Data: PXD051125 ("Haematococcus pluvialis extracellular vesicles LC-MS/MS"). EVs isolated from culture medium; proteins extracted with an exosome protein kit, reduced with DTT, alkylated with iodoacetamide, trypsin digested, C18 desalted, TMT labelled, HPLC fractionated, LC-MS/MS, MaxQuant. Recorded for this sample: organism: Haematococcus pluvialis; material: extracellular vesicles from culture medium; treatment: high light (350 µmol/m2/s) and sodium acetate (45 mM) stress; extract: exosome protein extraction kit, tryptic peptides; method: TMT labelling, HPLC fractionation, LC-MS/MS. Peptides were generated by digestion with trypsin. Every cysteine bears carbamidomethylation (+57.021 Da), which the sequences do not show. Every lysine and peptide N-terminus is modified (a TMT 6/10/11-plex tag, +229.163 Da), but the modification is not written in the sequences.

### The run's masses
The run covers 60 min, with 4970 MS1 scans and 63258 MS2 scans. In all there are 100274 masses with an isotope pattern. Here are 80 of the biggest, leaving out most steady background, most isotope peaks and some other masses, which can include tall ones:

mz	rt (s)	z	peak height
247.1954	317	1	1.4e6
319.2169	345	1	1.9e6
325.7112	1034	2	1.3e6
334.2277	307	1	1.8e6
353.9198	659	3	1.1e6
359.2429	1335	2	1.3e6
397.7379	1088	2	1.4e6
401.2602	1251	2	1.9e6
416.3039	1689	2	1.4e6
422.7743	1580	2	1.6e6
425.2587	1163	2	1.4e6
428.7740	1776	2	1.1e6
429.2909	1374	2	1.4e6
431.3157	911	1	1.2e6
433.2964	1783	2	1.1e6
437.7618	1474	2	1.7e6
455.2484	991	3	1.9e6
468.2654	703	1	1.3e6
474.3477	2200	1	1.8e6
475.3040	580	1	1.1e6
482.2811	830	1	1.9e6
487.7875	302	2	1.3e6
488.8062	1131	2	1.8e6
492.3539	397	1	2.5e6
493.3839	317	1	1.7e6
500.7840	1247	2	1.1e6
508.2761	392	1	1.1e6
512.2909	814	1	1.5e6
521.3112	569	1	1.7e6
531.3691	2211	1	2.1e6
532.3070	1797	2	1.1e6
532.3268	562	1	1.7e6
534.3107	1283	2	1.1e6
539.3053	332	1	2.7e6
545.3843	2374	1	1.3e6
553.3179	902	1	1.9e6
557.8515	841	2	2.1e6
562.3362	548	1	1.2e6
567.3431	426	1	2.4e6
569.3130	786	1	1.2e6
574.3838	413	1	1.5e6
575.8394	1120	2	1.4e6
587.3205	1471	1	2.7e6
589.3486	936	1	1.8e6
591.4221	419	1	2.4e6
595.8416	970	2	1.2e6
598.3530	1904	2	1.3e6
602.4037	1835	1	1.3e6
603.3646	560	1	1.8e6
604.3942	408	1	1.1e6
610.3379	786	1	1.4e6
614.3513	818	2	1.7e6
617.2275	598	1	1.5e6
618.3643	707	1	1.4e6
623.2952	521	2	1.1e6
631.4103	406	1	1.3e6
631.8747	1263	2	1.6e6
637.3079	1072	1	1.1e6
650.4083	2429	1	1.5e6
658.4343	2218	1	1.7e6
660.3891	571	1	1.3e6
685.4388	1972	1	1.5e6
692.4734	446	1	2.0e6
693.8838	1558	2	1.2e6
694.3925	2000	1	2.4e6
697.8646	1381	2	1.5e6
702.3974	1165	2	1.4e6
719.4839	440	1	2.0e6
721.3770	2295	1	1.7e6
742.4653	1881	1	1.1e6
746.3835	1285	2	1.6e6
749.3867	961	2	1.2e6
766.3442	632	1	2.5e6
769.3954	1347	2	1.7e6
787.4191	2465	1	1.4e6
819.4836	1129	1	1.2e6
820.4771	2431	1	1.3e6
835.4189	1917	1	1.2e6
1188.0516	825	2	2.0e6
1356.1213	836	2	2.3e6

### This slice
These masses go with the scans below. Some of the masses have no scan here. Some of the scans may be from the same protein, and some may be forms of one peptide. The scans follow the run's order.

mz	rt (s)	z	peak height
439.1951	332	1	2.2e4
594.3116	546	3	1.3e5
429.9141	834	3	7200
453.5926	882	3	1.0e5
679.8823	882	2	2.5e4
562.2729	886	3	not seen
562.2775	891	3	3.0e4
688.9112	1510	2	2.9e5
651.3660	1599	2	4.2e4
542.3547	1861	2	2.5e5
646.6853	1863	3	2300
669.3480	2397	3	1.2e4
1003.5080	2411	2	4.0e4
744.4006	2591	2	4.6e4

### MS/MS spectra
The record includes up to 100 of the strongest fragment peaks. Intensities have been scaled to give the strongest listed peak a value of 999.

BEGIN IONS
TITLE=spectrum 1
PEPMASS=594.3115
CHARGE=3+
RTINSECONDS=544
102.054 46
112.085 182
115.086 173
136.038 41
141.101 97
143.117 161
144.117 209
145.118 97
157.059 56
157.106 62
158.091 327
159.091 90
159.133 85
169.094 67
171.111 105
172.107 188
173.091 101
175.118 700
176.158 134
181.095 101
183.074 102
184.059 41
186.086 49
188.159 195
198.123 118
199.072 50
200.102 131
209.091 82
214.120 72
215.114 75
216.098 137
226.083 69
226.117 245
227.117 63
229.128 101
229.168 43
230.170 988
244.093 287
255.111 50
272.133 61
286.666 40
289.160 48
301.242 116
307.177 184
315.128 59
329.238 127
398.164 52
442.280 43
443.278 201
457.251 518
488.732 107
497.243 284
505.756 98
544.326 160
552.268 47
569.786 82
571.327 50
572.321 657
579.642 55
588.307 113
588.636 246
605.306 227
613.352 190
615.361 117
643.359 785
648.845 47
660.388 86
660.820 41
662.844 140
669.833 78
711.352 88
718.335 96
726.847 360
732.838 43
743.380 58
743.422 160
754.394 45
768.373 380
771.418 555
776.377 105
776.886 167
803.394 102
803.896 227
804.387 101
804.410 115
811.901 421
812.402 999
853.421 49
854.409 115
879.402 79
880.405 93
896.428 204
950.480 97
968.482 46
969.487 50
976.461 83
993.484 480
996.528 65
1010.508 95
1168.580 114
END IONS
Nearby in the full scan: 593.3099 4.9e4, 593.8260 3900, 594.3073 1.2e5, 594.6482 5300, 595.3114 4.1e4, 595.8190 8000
Call: VNEAQPQGDRPAGGR (0.99)
From: Ribonucleoprotein, chloroplastic (HaLaN_17551, A0A699ZE66, Haematococcus lacustris)
Assigned peaks: intact tag (230.17), b4 (643.36), y1 (175.12), b3 (572.32), b5 (771.42), y5 (457.25), y10-NH3 (993.48), y8-NH3 (768.37), y14^2 (726.85), y1-NH3 (158.09), internal-NE (244.09), y10-NH3^2 (497.24), parent-NH3^3 (588.64), internal-QP (226.12), y12^2 (605.31), b14^2 (803.90), y9-NH3 (896.43), b2 (443.28), y6 (613.35), internal-AQ-CO (172.11), y6^2 (307.18), immonium R-NH3 (112.09), a3 (544.33), a5 (743.42), b10^2 (662.84), internal-NE-CO (216.10), internal-AQ (200.10), b1 (329.24), internal-QP-CO (198.12), a4 (615.36), a1 (301.24), b9 (1168.58), parent-H2O^3 (588.31), y5^2 (229.13), y10^2 (505.76), y14-NH3^2 (718.34), y10 (1010.51), y7-NH3 (711.35), y11^2 (569.79), y13^2 (669.83), y2-NH3 (215.11), internal-NE-H2O (226.08), b7 (996.53), internal-QP M+1 (227.12), y3-NH3 (272.13), internal-NEA (315.13), internal-PQGD (398.16), internal-QG (186.09), y3 (289.16), immonium E (102.05), b5-NH3 (754.39), y13-H2O^2 (660.82)

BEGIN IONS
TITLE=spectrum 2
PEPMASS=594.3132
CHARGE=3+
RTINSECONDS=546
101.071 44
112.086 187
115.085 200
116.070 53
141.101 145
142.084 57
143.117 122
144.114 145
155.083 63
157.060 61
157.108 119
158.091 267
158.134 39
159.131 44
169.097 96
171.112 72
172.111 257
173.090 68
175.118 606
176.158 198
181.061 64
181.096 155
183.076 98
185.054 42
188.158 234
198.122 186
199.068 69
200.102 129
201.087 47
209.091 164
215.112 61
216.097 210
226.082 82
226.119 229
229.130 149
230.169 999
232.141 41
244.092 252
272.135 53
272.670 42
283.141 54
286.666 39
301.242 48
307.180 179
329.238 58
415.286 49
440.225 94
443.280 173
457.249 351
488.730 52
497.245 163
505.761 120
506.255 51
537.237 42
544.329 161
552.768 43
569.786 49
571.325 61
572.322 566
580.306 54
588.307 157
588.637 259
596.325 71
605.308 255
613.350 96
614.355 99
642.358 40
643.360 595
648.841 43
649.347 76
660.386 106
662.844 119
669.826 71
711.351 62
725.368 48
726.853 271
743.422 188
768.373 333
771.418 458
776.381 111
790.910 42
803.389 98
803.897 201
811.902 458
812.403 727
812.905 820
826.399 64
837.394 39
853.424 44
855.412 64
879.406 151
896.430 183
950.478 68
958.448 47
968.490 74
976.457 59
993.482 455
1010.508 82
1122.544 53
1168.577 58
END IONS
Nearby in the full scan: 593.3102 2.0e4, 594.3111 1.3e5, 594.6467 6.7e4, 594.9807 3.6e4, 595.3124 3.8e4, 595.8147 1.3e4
Same precursor as scan 1 and at about the same time. Recurring here: that scan's y6, y6^2, y10, y10^2, y11^2, y12^2, y13^2 and y14^2.
Call: VNEAQPQGDRPAGGR (0.99)
From: Ribonucleoprotein, chloroplastic (HaLaN_17551, A0A699ZE66, Haematococcus lacustris)
Assigned peaks: intact tag (230.17), y1 (175.12), b4 (643.36), b3 (572.32), b5 (771.42), y10-NH3 (993.48), y5 (457.25), y8-NH3 (768.37), y14^2 (726.85), y1-NH3 (158.09), parent-NH3^3 (588.64), y12^2 (605.31), internal-NE (244.09), internal-QP (226.12), internal-NE-CO (216.10), b14^2 (803.90), a5 (743.42), immonium R-NH3 (112.09), internal-QP-CO (198.12), y9-NH3 (896.43), y6^2 (307.18), b2 (443.28), y10-NH3^2 (497.25), a3 (544.33), parent-H2O^3 (588.31), y5^2 (229.13), internal-PA-CO (141.10), internal-AQ (200.10), y10^2 (505.76), y1-H2O (157.11), b10^2 (662.84), internal-EA-H2O (183.08), y6 (613.35), internal-PA (169.10), y5-NH3 (440.23), y10 (1010.51), internal-NE-H2O (226.08), y6-NH3 (596.33), y13^2 (669.83), internal-EA-CO (173.09), y7-NH3 (711.35), y2-NH3 (215.11), b9 (1168.58), b1 (329.24), internal-PQG (283.14), y3-NH3 (272.14), a2 (415.29), y11^2 (569.79), a1 (301.24), internal-EA (201.09), immonium Q (101.07), y2 (232.14)

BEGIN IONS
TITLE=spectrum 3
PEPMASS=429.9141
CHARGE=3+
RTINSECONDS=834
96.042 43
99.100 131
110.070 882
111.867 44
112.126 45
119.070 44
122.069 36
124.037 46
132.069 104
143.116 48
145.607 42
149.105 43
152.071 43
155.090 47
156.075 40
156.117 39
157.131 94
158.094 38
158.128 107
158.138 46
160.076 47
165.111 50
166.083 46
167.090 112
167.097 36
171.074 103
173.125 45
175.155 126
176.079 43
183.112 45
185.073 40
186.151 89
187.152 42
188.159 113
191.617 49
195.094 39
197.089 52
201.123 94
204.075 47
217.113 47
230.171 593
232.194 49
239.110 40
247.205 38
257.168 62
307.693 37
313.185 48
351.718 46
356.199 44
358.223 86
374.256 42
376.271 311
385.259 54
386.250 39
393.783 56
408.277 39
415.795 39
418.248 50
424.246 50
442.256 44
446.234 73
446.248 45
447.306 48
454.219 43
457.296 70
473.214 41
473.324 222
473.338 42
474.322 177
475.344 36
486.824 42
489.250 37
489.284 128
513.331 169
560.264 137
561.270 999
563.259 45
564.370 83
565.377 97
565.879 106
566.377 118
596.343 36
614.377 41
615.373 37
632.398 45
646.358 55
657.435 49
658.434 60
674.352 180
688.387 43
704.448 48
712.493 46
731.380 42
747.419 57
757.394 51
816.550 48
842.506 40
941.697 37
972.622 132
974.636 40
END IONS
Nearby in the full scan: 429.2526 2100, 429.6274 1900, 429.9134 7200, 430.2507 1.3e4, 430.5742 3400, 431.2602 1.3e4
Call: SEDITHK (0.85) or other (0.15)
From: Peptidyl-prolyl cis-trans isomerase (HaLaN_26669, A0A6A0A6R7, Haematococcus lacustris)
Assigned peaks: b3 (561.27), immonium H (110.07), intact tag (230.17), y1 (376.27), b4 (674.35), y2 (513.33), y2^2 (257.17), a4 (646.36), b5-H2O (757.39), a2 (418.25), parent-NH3^3 (424.25), b2 (446.25), y3 (614.38), y3^2 (307.69)

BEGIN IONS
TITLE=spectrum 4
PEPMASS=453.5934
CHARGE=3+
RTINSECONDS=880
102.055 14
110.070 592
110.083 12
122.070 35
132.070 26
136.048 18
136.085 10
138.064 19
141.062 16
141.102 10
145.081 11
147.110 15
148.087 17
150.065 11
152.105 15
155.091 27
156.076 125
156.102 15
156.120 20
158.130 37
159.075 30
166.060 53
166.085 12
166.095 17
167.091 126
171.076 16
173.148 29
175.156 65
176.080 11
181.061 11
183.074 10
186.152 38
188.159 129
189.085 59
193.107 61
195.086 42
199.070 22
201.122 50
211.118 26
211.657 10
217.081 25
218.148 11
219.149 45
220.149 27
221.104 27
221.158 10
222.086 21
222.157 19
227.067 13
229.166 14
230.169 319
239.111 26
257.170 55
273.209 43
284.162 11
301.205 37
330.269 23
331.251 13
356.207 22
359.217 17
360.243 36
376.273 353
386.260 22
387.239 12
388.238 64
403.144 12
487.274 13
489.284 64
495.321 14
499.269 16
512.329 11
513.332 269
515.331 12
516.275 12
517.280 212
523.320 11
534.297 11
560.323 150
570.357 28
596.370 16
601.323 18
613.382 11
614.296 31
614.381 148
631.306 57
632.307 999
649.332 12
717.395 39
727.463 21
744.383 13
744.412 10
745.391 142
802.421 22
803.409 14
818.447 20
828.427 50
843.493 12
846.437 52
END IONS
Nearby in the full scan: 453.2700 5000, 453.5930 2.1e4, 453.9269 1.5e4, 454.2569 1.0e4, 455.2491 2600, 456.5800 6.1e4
Against scan 3, this peptide measures about 71.04 Da heavier. Recurring here: scan 3's y1, y2, y2^2 and y3. Moved by the same mass: that scan's b2 to 517.28 (b3 here), b3 to 632.31 (b4 here), b4 to 745.39 (b5 here).
Call: ASEDITHK (0.99)
From: Peptidyl-prolyl cis-trans isomerase (HaLaN_26669, A0A6A0A6R7, Haematococcus lacustris)
Assigned peaks: b4 (632.31), immonium H (110.07), y1 (376.27), intact tag (230.17), y2 (513.33), b3 (517.28), y3 (614.38), b5 (745.39), b2 (388.24), a3 (489.28), internal-SE-CO (189.09), y2^2 (257.17), b6 (846.44), b6-H2O (828.43), a1 (273.21), a5 (717.40), b1 (301.21), a2 (360.24), b4-H2O (614.30), internal-TH-H2O (221.10), internal-TH (239.11), internal-TH-CO (211.12), internal-SE (217.08), internal-SE-H2O (199.07), y4 (727.46), a6 (818.45), y3-H2O (596.37), b3-H2O (499.27), immonium E (102.06), y2-H2O (495.32)

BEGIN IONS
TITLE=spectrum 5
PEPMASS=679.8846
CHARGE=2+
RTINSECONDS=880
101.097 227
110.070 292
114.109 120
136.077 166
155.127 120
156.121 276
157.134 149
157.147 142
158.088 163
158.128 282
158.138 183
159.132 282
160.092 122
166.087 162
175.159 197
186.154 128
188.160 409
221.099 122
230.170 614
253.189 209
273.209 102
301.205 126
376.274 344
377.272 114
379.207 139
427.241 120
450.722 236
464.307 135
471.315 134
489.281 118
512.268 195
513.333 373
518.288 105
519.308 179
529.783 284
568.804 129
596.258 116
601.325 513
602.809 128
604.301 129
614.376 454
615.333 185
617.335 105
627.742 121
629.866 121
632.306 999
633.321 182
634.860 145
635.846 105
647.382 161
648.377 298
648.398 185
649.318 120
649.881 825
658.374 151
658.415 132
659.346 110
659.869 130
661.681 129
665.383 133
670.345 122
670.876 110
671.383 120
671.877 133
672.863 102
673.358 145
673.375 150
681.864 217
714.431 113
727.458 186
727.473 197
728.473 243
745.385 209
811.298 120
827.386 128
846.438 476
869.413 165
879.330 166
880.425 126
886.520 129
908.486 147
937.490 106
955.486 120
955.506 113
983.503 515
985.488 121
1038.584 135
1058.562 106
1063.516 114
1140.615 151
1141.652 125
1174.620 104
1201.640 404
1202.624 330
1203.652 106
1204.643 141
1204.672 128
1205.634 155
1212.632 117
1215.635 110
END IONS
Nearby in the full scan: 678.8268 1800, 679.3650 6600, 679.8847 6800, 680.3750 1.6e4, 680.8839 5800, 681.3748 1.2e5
The same neutral mass as scan 4, in a different charge state and at about the same time. The peaks in common include that scan's b1, b4, b5, b6, y1, y2, y3 and y4.
Call: ASEDITHK (0.90)
From: Peptidyl-prolyl cis-trans isomerase (HaLaN_26669, A0A6A0A6R7, Haematococcus lacustris)
Assigned peaks: b4 (632.31), intact tag (230.17), b7 (983.50), b6 (846.44), y3 (614.38), y2 (513.33), y1 (376.27), immonium H (110.07), y7^2 (529.78), b5 (745.39), y4 (727.47), b1 (301.21), parent-H2O^2 M+1 (671.38), a3 (489.28), a7 (955.51), parent-H2O^2 (670.88), y7 (1058.56), a1 (273.21)

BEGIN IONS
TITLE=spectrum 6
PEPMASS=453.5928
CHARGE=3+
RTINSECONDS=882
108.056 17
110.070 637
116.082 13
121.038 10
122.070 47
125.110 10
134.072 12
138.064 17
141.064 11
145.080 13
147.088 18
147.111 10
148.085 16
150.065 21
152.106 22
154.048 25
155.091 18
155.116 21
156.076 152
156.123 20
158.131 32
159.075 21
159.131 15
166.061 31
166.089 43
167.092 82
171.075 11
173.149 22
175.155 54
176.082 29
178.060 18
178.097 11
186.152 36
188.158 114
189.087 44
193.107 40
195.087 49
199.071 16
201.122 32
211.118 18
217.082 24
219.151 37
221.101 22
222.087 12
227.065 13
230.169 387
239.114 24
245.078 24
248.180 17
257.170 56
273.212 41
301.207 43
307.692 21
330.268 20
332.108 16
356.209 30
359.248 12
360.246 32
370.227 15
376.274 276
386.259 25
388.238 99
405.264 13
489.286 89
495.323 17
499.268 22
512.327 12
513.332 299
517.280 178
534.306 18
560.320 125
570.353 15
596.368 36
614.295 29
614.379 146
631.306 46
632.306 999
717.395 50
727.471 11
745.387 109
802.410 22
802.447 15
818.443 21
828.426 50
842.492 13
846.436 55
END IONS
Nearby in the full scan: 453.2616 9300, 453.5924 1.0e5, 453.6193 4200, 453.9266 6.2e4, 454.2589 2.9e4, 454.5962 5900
Same precursor as scan 4 and at about the same time. The peaks in common include that scan's b4, b5, b6, y1, y2, y2^2, y3 and y4.
Call: ASEDITHK (0.99)
From: Peptidyl-prolyl cis-trans isomerase (HaLaN_26669, A0A6A0A6R7, Haematococcus lacustris)
Assigned peaks: b4 (632.31), immonium H (110.07), intact tag (230.17), y2 (513.33), y1 (376.27), b3 (517.28), y3 (614.38), b5 (745.39), b2 (388.24), a3 (489.29), y2^2 (257.17), b6 (846.44), b6-H2O (828.43), a5 (717.40), internal-SE-CO (189.09), b1 (301.21), a1 (273.21), y3-H2O (596.37), a2 (360.25), b4-H2O (614.30), internal-TH (239.11), internal-ED (245.08), internal-SE (217.08), b3-H2O (499.27), internal-TH-H2O (221.10), a6 (818.44), y3^2 (307.69), internal-TH-CO (211.12), y2-H2O (495.32), internal-SE-H2O (199.07), internal-SED (332.11), b2-H2O (370.23), y5 (842.49), internal-ED-H2O (227.07), y1-NH3 (359.25), y4 (727.47)

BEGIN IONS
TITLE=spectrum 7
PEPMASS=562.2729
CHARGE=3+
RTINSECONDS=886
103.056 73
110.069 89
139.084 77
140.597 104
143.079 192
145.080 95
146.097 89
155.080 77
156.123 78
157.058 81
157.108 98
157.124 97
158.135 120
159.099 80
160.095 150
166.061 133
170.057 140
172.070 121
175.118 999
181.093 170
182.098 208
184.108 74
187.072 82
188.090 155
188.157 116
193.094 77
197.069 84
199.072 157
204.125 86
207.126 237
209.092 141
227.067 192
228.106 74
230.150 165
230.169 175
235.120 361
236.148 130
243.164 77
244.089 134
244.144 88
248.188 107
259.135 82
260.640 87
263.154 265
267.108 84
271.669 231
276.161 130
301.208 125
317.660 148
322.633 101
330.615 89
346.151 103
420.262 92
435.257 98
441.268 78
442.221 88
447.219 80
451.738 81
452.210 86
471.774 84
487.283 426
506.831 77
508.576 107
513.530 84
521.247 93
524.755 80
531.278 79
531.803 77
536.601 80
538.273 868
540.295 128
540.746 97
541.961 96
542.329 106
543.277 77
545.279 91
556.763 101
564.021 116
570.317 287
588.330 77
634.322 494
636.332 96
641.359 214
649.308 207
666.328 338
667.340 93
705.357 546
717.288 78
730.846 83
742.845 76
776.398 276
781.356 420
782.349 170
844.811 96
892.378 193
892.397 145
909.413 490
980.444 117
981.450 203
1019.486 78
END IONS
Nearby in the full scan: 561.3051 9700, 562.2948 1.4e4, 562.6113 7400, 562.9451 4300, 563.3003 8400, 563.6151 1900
Call: AWM(ox)AAQDQPHER (0.99)
From: Photosystem II D2 protein (psbD, A0A0S2IDI9, Haematococcus lacustris)
Assigned peaks: y1 (175.12), y4 (538.27), b4 (705.36), b3 (634.32), y7 (909.41), b2 (487.28), y6 (781.36), y5 (666.33), b5 (776.40), b4-CH4SO (641.36), y5-NH3 (649.31), intact tag (230.17), y7-NH3 (892.40), b1 (301.21), y8 (980.44), y1-H2O (157.11), y4-NH3 (521.25), immonium H (110.07), b7 (1019.49)

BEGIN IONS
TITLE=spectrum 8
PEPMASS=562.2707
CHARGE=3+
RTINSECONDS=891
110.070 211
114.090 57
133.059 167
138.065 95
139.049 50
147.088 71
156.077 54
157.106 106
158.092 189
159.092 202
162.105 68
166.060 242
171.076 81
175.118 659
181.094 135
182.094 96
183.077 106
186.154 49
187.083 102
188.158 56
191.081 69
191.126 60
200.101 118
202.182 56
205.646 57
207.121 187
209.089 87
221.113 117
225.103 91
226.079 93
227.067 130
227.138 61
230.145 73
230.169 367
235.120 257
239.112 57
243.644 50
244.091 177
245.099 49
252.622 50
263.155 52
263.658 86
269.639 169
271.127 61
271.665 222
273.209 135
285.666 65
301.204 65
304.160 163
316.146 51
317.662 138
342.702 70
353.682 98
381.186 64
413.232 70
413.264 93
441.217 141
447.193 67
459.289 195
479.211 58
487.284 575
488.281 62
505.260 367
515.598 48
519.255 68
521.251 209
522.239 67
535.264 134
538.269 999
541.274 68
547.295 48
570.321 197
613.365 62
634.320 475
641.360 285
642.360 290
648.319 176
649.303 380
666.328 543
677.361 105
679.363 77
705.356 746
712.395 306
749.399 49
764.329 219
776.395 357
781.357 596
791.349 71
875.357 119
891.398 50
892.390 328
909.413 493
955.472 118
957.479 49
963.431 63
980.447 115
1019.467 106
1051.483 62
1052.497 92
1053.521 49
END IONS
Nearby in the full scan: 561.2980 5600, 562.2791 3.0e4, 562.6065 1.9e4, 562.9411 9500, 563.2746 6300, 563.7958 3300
The same precursor as scan 7 and at about the same time. Shared peaks include scan 7's b5, b7, y1, y4, y5, y6, y7 and y8.
Call: AWM(ox)AAQDQPHER (0.99)
From: Photosystem II D2 protein (psbD, A0A0S2IDI9, Haematococcus lacustris)
Assigned peaks: y4 (538.27), b4 (705.36), y1 (175.12), y6 (781.36), b2 (487.28), y5 (666.33), y7 (909.41), b3 (634.32), y5-NH3 (649.30), intact tag (230.17), b5 (776.40), y7-NH3 (892.39), b5-CH4SO (712.40), b4-CH4SO (641.36), internal-PH (235.12), y6-NH3 (764.33), immonium H (110.07), y4-NH3 (521.25), immonium W (159.09), b3-CH4SO (570.32), a2 (459.29), y1-NH3 (158.09), internal-PH-CO (207.12), internal-QD (244.09), y5-H2O (648.32), y4^2 (269.64), y2 (304.16), y3 (441.22), a1 (273.21), b7-CH4SO (955.47), internal-AQ (200.10), y3^2 (221.11), y8 (980.45), y1-H2O (157.11), b7 (1019.47), a4 (677.36), b1 (301.20), y8-NH3 (963.43), y9 (1051.48), y7-H2O (891.40)

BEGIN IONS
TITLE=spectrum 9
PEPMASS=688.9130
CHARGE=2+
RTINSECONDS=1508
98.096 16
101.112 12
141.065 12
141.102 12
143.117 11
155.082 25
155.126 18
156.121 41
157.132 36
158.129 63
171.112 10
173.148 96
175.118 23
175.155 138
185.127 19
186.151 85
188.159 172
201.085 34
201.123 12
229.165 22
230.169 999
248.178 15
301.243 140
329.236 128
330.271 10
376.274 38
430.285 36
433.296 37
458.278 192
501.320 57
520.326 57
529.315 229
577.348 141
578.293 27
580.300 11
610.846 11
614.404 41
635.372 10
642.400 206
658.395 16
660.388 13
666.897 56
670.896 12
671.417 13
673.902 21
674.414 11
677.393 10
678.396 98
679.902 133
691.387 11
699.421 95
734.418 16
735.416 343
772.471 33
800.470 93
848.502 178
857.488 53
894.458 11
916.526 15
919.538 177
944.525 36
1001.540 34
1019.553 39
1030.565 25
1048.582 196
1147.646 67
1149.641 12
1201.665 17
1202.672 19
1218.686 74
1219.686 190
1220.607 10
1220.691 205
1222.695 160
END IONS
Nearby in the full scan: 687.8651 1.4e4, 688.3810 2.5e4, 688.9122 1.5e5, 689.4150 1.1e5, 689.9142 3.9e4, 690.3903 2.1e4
Call: VEALGTGSGK (0.99)
From: Peptidyl-prolyl cis-trans isomerase (HaLaN_26669, A0A6A0A6R7, Haematococcus lacustris)
Assigned peaks: intact tag (230.17), y6 (735.42), b3 (529.32), b4 (642.40), y9 (1048.58), b2 (458.28), y7 (848.50), y8 (919.54), y4 (577.35), a1 (301.24), parent-H2O^2 (679.90), b1 (329.24), y5 (678.40), b5 (699.42), b6 (800.47), y3 (520.33), a3 (501.32), b7 (857.49), a4 (614.40), y1 (376.27), y2 (433.30), b8 (944.53), internal-AL-CO (157.13), a2 (430.29), internal-EA (201.09), b9 (1001.54), a6 (772.47), y9-H2O (1030.57), internal-AL (185.13), a8 (916.53), y5-H2O (660.39), internal-LG-CO (143.12), internal-LG (171.11)

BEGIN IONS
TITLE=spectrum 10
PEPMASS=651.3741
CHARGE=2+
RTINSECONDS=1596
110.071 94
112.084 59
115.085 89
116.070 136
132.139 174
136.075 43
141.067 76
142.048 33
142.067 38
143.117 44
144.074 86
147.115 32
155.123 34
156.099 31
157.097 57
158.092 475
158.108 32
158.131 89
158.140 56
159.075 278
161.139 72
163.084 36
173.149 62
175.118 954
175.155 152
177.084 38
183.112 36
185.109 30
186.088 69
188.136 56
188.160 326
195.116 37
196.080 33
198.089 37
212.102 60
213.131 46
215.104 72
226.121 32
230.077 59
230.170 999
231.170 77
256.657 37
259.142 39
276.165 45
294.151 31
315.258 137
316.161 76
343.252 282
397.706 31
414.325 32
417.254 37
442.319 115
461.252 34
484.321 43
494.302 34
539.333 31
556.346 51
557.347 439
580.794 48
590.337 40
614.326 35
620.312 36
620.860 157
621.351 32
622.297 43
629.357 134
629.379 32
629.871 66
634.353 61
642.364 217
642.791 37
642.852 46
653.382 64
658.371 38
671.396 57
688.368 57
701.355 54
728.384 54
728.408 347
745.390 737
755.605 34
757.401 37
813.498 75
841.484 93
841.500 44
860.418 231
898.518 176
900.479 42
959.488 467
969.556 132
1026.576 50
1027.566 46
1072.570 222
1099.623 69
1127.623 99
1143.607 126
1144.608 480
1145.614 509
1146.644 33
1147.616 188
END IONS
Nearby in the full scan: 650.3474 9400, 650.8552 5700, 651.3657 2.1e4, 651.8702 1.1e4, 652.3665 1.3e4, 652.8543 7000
Call: LVDGGGLGAGTR (0.99)
From: Uncharacterized protein (HaLaN_30966, A0A6A0AJ27, Haematococcus lacustris)
Assigned peaks: intact tag (230.17), y1 (175.12), y9 (745.39), y1-NH3 (158.09), y11 (959.49), b3 (557.35), b6 (728.41), b1 (343.25), internal-GT (159.08), y10 (860.42), parent-H2O^2 (642.36), b8 (898.52), a1 (315.26), b9 (969.56), b2 (442.32), b11 (1127.62), y3-NH3 (316.16), internal-GT-H2O (141.07), a7 (813.50), internal-VD (215.10), internal-GAG (186.09), a11 (1099.62), b5-H2O (653.38), internal-DGG (230.08), y8 (688.37), b5 (671.40), b10 (1026.58), parent-NH3^2 (642.85), y2 (276.17), b7 (841.50), y2-NH3 (259.14), y7-NH3 (614.33), y5 (461.25), a2 (414.33), b3-H2O (539.33)

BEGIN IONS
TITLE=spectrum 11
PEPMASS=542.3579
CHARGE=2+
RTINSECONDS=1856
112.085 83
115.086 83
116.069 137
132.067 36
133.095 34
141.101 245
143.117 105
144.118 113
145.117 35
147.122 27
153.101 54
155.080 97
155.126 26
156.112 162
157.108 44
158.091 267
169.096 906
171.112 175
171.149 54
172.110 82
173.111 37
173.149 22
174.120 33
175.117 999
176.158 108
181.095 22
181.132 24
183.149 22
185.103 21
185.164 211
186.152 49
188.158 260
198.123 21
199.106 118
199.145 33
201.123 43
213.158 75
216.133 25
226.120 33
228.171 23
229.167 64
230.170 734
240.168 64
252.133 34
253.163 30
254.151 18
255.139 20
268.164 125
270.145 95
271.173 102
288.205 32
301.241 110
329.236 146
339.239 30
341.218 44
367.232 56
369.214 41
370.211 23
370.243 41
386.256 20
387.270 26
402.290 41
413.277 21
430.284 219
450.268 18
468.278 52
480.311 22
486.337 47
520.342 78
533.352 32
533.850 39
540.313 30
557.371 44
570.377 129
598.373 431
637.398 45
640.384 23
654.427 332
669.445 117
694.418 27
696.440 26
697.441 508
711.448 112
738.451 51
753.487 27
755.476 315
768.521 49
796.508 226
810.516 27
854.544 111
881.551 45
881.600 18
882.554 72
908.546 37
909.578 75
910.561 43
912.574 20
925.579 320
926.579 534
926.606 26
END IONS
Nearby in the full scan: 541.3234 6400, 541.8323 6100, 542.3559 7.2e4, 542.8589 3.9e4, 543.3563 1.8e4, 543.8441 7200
Call: VTPAVVIR (0.99)
From: 60S ribosomal protein L23 (HaLaN_10271, A0A699YXD1, Haematococcus lacustris)
Assigned peaks: y1 (175.12), intact tag (230.17), b5 (697.44), b4 (598.37), y6 (654.43), y7 (755.48), y1-NH3 (158.09), b6 (796.51), b2 (430.28), b1 (329.24), a4 (570.38), internal-PAV (268.16), a5 (669.45), a1 (301.24), y2-NH3 (271.17), internal-TPA (270.15), immonium R-NH3 (112.09), internal-PAVV (367.23), y7-NH3 (738.45), y4 (486.34), y6-NH3 (637.40), y1-H2O (157.11), y5 (557.37), a2 (402.29), internal-TPAV (369.21), y3-NH3 (370.24), parent-H2O^2 M+1 (533.85), internal-TPA-H2O (252.13), parent-H2O^2 (533.35), y2 (288.21), y3 (387.27)

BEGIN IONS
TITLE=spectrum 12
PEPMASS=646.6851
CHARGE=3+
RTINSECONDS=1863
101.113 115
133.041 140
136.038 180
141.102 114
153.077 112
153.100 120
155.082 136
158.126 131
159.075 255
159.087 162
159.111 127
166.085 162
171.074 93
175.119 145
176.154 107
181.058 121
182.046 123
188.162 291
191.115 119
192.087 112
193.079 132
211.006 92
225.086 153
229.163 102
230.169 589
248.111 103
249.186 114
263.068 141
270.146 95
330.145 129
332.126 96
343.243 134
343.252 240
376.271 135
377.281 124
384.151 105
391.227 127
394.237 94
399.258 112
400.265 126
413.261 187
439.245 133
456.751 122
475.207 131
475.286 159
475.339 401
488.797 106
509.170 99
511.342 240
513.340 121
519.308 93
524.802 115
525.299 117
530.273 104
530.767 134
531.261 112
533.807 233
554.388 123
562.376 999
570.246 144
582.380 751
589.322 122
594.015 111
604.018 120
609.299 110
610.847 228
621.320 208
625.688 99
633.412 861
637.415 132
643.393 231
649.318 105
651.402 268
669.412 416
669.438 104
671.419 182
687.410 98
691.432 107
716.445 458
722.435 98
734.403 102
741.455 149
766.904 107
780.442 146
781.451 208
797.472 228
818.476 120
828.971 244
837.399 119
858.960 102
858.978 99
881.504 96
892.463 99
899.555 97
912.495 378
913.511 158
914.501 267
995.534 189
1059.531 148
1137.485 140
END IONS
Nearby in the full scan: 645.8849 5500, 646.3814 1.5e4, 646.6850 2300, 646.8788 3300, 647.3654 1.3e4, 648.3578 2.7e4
Call: LPAASAGDM(ox)VM(ox)ASVK (0.99)
From: 60S ribosomal protein L23 (HaLaN_10271, A0A699YXD1, Haematococcus lacustris)
Assigned peaks: y3 (562.38), y4 (633.41), b4 (582.38), intact tag (230.17), y5-CH4SO (716.45), b5 (669.41), y2 (475.34), b8 (912.50), b5-H2O (651.40), b1 (343.25), b3 (511.34), b7 (797.47), b9-CH4SO (995.53), b9 (1059.53), y5 (780.44), y1 (376.27), a4 (554.39), internal-DM(ox)VM(ox) (509.17), b6-H2O (722.44)

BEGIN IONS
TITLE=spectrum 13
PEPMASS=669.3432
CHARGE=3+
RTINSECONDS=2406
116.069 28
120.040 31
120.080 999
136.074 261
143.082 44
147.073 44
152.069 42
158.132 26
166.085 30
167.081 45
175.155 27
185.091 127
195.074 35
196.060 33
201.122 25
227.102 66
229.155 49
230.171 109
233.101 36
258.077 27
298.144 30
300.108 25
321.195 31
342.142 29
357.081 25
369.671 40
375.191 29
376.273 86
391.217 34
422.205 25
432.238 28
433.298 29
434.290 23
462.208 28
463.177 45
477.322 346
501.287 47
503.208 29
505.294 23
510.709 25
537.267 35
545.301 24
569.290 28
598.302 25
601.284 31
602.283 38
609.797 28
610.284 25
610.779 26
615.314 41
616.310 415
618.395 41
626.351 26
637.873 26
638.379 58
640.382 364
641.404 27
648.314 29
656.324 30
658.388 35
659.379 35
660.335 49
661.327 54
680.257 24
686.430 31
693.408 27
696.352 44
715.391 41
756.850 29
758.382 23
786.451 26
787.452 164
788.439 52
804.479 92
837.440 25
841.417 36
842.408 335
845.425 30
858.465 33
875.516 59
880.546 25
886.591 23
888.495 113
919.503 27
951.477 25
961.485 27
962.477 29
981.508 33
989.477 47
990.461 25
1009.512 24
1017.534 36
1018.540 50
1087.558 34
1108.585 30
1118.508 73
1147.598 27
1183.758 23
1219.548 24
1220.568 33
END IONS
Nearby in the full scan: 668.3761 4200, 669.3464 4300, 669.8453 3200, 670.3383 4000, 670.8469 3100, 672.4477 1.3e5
Call: AAEDPEFETFYTK (0.99)
From: Photosystem II D2 protein (psbD, A0A0S2IDI9, Haematococcus lacustris)
Assigned peaks: immonium F (120.08), b4 (616.31), y3 (640.38), y2 (477.32), b6 (842.41), immonium Y (136.07), y4 (787.45), y5 (888.50), intact tag (230.17), y1 (376.27), b8 (1118.51), internal-PE (227.10), b7 (989.48), b3 (501.29), y6 (1017.53), internal-PEFE (503.21), y7-NH3 (1147.60), b4-H2O (598.30), b9 (1219.55)

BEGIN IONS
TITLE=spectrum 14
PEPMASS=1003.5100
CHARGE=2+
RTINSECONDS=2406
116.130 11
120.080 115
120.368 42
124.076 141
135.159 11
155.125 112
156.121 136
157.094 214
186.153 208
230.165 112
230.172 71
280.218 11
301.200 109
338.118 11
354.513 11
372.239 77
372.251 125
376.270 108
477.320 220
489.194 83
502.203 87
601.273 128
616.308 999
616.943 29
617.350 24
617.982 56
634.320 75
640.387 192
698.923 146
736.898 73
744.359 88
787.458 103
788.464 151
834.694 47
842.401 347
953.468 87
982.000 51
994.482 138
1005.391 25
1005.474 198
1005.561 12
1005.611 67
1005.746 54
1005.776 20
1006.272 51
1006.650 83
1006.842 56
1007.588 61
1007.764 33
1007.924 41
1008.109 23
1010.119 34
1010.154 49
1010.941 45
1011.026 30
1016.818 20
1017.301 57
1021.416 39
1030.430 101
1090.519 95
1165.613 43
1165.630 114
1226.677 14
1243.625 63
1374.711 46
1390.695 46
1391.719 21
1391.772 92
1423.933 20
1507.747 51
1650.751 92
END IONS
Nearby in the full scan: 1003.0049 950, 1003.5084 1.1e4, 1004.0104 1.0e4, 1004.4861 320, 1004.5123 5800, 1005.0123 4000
The same neutral mass as scan 13, in a different charge state and at about the same time. The peaks in common include that scan's b4, b6, y1, y2, y3 and y4.
Call: AAEDPEFETFYTK (0.99)
From: Photosystem II D2 protein (psbD, A0A0S2IDI9, Haematococcus lacustris)
Assigned peaks: b4 (616.31), b6 (842.40), y2 (477.32), y3 (640.39), parent-H2O^2 (994.48), immonium F (120.08), b1 (301.20), y1 (376.27), y4 (787.46), y10-H2O^2 (744.36), internal-DPEF (489.19), b2 (372.24), y9 (1390.70)

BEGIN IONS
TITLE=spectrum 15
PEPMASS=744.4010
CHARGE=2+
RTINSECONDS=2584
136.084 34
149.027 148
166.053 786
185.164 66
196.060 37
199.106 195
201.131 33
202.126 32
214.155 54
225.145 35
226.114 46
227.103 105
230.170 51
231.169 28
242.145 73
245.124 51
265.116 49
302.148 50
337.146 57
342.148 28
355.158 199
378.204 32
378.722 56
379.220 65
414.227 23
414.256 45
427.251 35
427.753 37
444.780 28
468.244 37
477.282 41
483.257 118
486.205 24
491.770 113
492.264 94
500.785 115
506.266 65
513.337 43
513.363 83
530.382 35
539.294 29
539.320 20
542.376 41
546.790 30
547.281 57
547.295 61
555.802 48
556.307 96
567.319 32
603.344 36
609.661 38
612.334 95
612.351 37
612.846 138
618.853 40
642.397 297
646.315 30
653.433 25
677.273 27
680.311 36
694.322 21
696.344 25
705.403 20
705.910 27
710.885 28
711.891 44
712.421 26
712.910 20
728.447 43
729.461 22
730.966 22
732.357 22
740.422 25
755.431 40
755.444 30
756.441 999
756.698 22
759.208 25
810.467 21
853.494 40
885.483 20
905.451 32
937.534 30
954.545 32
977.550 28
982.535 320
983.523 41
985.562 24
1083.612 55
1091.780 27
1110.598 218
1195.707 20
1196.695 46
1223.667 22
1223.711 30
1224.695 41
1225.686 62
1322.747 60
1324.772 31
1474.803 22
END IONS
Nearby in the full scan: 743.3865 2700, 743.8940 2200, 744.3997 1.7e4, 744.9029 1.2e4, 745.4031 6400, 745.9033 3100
Call: AVIENPEQLVM(ox) (0.99)
From: Dihydrolipoamide acetyltransferase component of pyruvate dehydrogenase complex (HaLaN_06535, A0A699YLE8, Haematococcus lacustris)
Assigned peaks: b5 (756.44), y1 (166.05), b7 (982.54), b4 (642.40), b8 (1110.60), internal-PEQ (355.16), internal-PE-CO (199.11), internal-PE (227.10), b3 (513.36), y4 (506.27), b10 (1322.75), intact tag (230.17), a5 (728.45), b6 (853.49), internal-PEQL (468.24), a7 (954.55), y3 (378.20), y6 (732.36), b9 (1223.67)

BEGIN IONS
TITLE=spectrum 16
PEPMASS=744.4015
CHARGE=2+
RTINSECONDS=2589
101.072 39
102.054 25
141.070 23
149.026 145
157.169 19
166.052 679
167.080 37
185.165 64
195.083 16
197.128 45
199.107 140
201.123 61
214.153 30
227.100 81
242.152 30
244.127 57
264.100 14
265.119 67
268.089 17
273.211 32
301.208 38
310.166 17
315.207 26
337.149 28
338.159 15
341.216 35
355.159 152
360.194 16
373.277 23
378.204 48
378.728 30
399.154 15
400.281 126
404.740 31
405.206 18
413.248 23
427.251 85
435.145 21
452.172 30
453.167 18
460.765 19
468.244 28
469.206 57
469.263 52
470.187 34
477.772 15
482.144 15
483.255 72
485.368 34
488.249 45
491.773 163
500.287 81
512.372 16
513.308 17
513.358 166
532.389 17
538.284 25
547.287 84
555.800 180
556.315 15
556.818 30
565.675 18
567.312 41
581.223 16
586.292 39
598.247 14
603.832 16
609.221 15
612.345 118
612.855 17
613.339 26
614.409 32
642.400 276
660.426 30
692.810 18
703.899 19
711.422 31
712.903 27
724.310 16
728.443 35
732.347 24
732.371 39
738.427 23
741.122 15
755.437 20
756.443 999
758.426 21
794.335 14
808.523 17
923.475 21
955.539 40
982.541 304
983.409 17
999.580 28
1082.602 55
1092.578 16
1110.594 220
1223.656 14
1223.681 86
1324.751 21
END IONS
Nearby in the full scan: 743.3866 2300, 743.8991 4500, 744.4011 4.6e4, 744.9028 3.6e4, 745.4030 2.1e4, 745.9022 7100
Same precursor as scan 15 and at about the same time. The peaks in common include that scan's b3, b4, b5, b7, b8, b9, y1 and y3.
Call: AVIENPEQLVM(ox) (0.99)
From: Dihydrolipoamide acetyltransferase component of pyruvate dehydrogenase complex (HaLaN_06535, A0A699YLE8, Haematococcus lacustris)
Assigned peaks: b5 (756.44), y1 (166.05), b7 (982.54), b4 (642.40), b8 (1110.59), b3 (513.36), internal-PEQ (355.16), internal-PE-CO (199.11), b2 (400.28), b9 (1223.68), internal-PE (227.10), y2 (265.12), y2-CH4SO (201.12), internal-NPEQ (469.21), a8 (1082.60), y3 (378.20), y4-H2O (488.25), internal-PEQLV (567.31), immonium Q (101.07), b1 (301.21), internal-QLV (341.22), a5 (728.44), internal-ENPE (470.19), a3 (485.37), a1 (273.21), a4 (614.41), internal-PEQ-H2O (337.15), internal-PEQL (468.24), immonium E (102.05), b5-H2O (738.43), y3-H2O (360.19), b8-H2O (1092.58)

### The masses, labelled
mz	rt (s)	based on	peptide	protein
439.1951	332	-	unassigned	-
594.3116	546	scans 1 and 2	VNEAQPQGDRPAGGR	Ribonucleoprotein, chloroplastic (A0A699ZE66)
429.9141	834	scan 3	SEDITHK	Peptidyl-prolyl cis-trans isomerase (A0A6A0A6R7)
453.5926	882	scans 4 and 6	ASEDITHK	Peptidyl-prolyl cis-trans isomerase (A0A6A0A6R7)
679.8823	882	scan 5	ASEDITHK	Peptidyl-prolyl cis-trans isomerase (A0A6A0A6R7)
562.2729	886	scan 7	AWM(ox)AAQDQPHER	psbD
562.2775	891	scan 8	AWM(ox)AAQDQPHER	psbD
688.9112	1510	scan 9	VEALGTGSGK	Peptidyl-prolyl cis-trans isomerase (A0A6A0A6R7)
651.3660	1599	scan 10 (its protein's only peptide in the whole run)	LVDGGGLGAGTR	Uncharacterized protein (A0A6A0AJ27) (rests on one peptide)
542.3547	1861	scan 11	VTPAVVIR	60S ribosomal protein L23 (A0A699YXD1)
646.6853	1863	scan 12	LPAASAGDM(ox)VM(ox)ASVK	60S ribosomal protein L23 (A0A699YXD1)
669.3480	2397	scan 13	AAEDPEFETFYTK	psbD
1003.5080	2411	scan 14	AAEDPEFETFYTK	psbD
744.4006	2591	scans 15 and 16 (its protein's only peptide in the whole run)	AVIENPEQLVM(ox)	Dihydrolipoamide acetyltransferase component of pyruvate dehydrogenase complex (A0A699YLE8) (rests on one peptide)

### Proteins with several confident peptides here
- Scans 3, 4, 5, 6 and 9: 3 peptides of Peptidyl-prolyl cis-trans isomerase (HaLaN_26669, A0A6A0A6R7, Haematococcus lacustris). These scans cover residues 28-35 and 143-152 of its 169 residues.
- Scans 7, 8, 13 and 14: 2 peptides of Photosystem II D2 protein (psbD, A0A0S2IDI9, Haematococcus lacustris). These scans cover residues 308-320 and 330-341 of its 355 residues.
- Scans 11 and 12: 2 peptides of 60S ribosomal protein L23 (HaLaN_10271, A0A699YXD1, Haematococcus lacustris). These scans cover residues 27-41 and 51-58 of its 215 residues.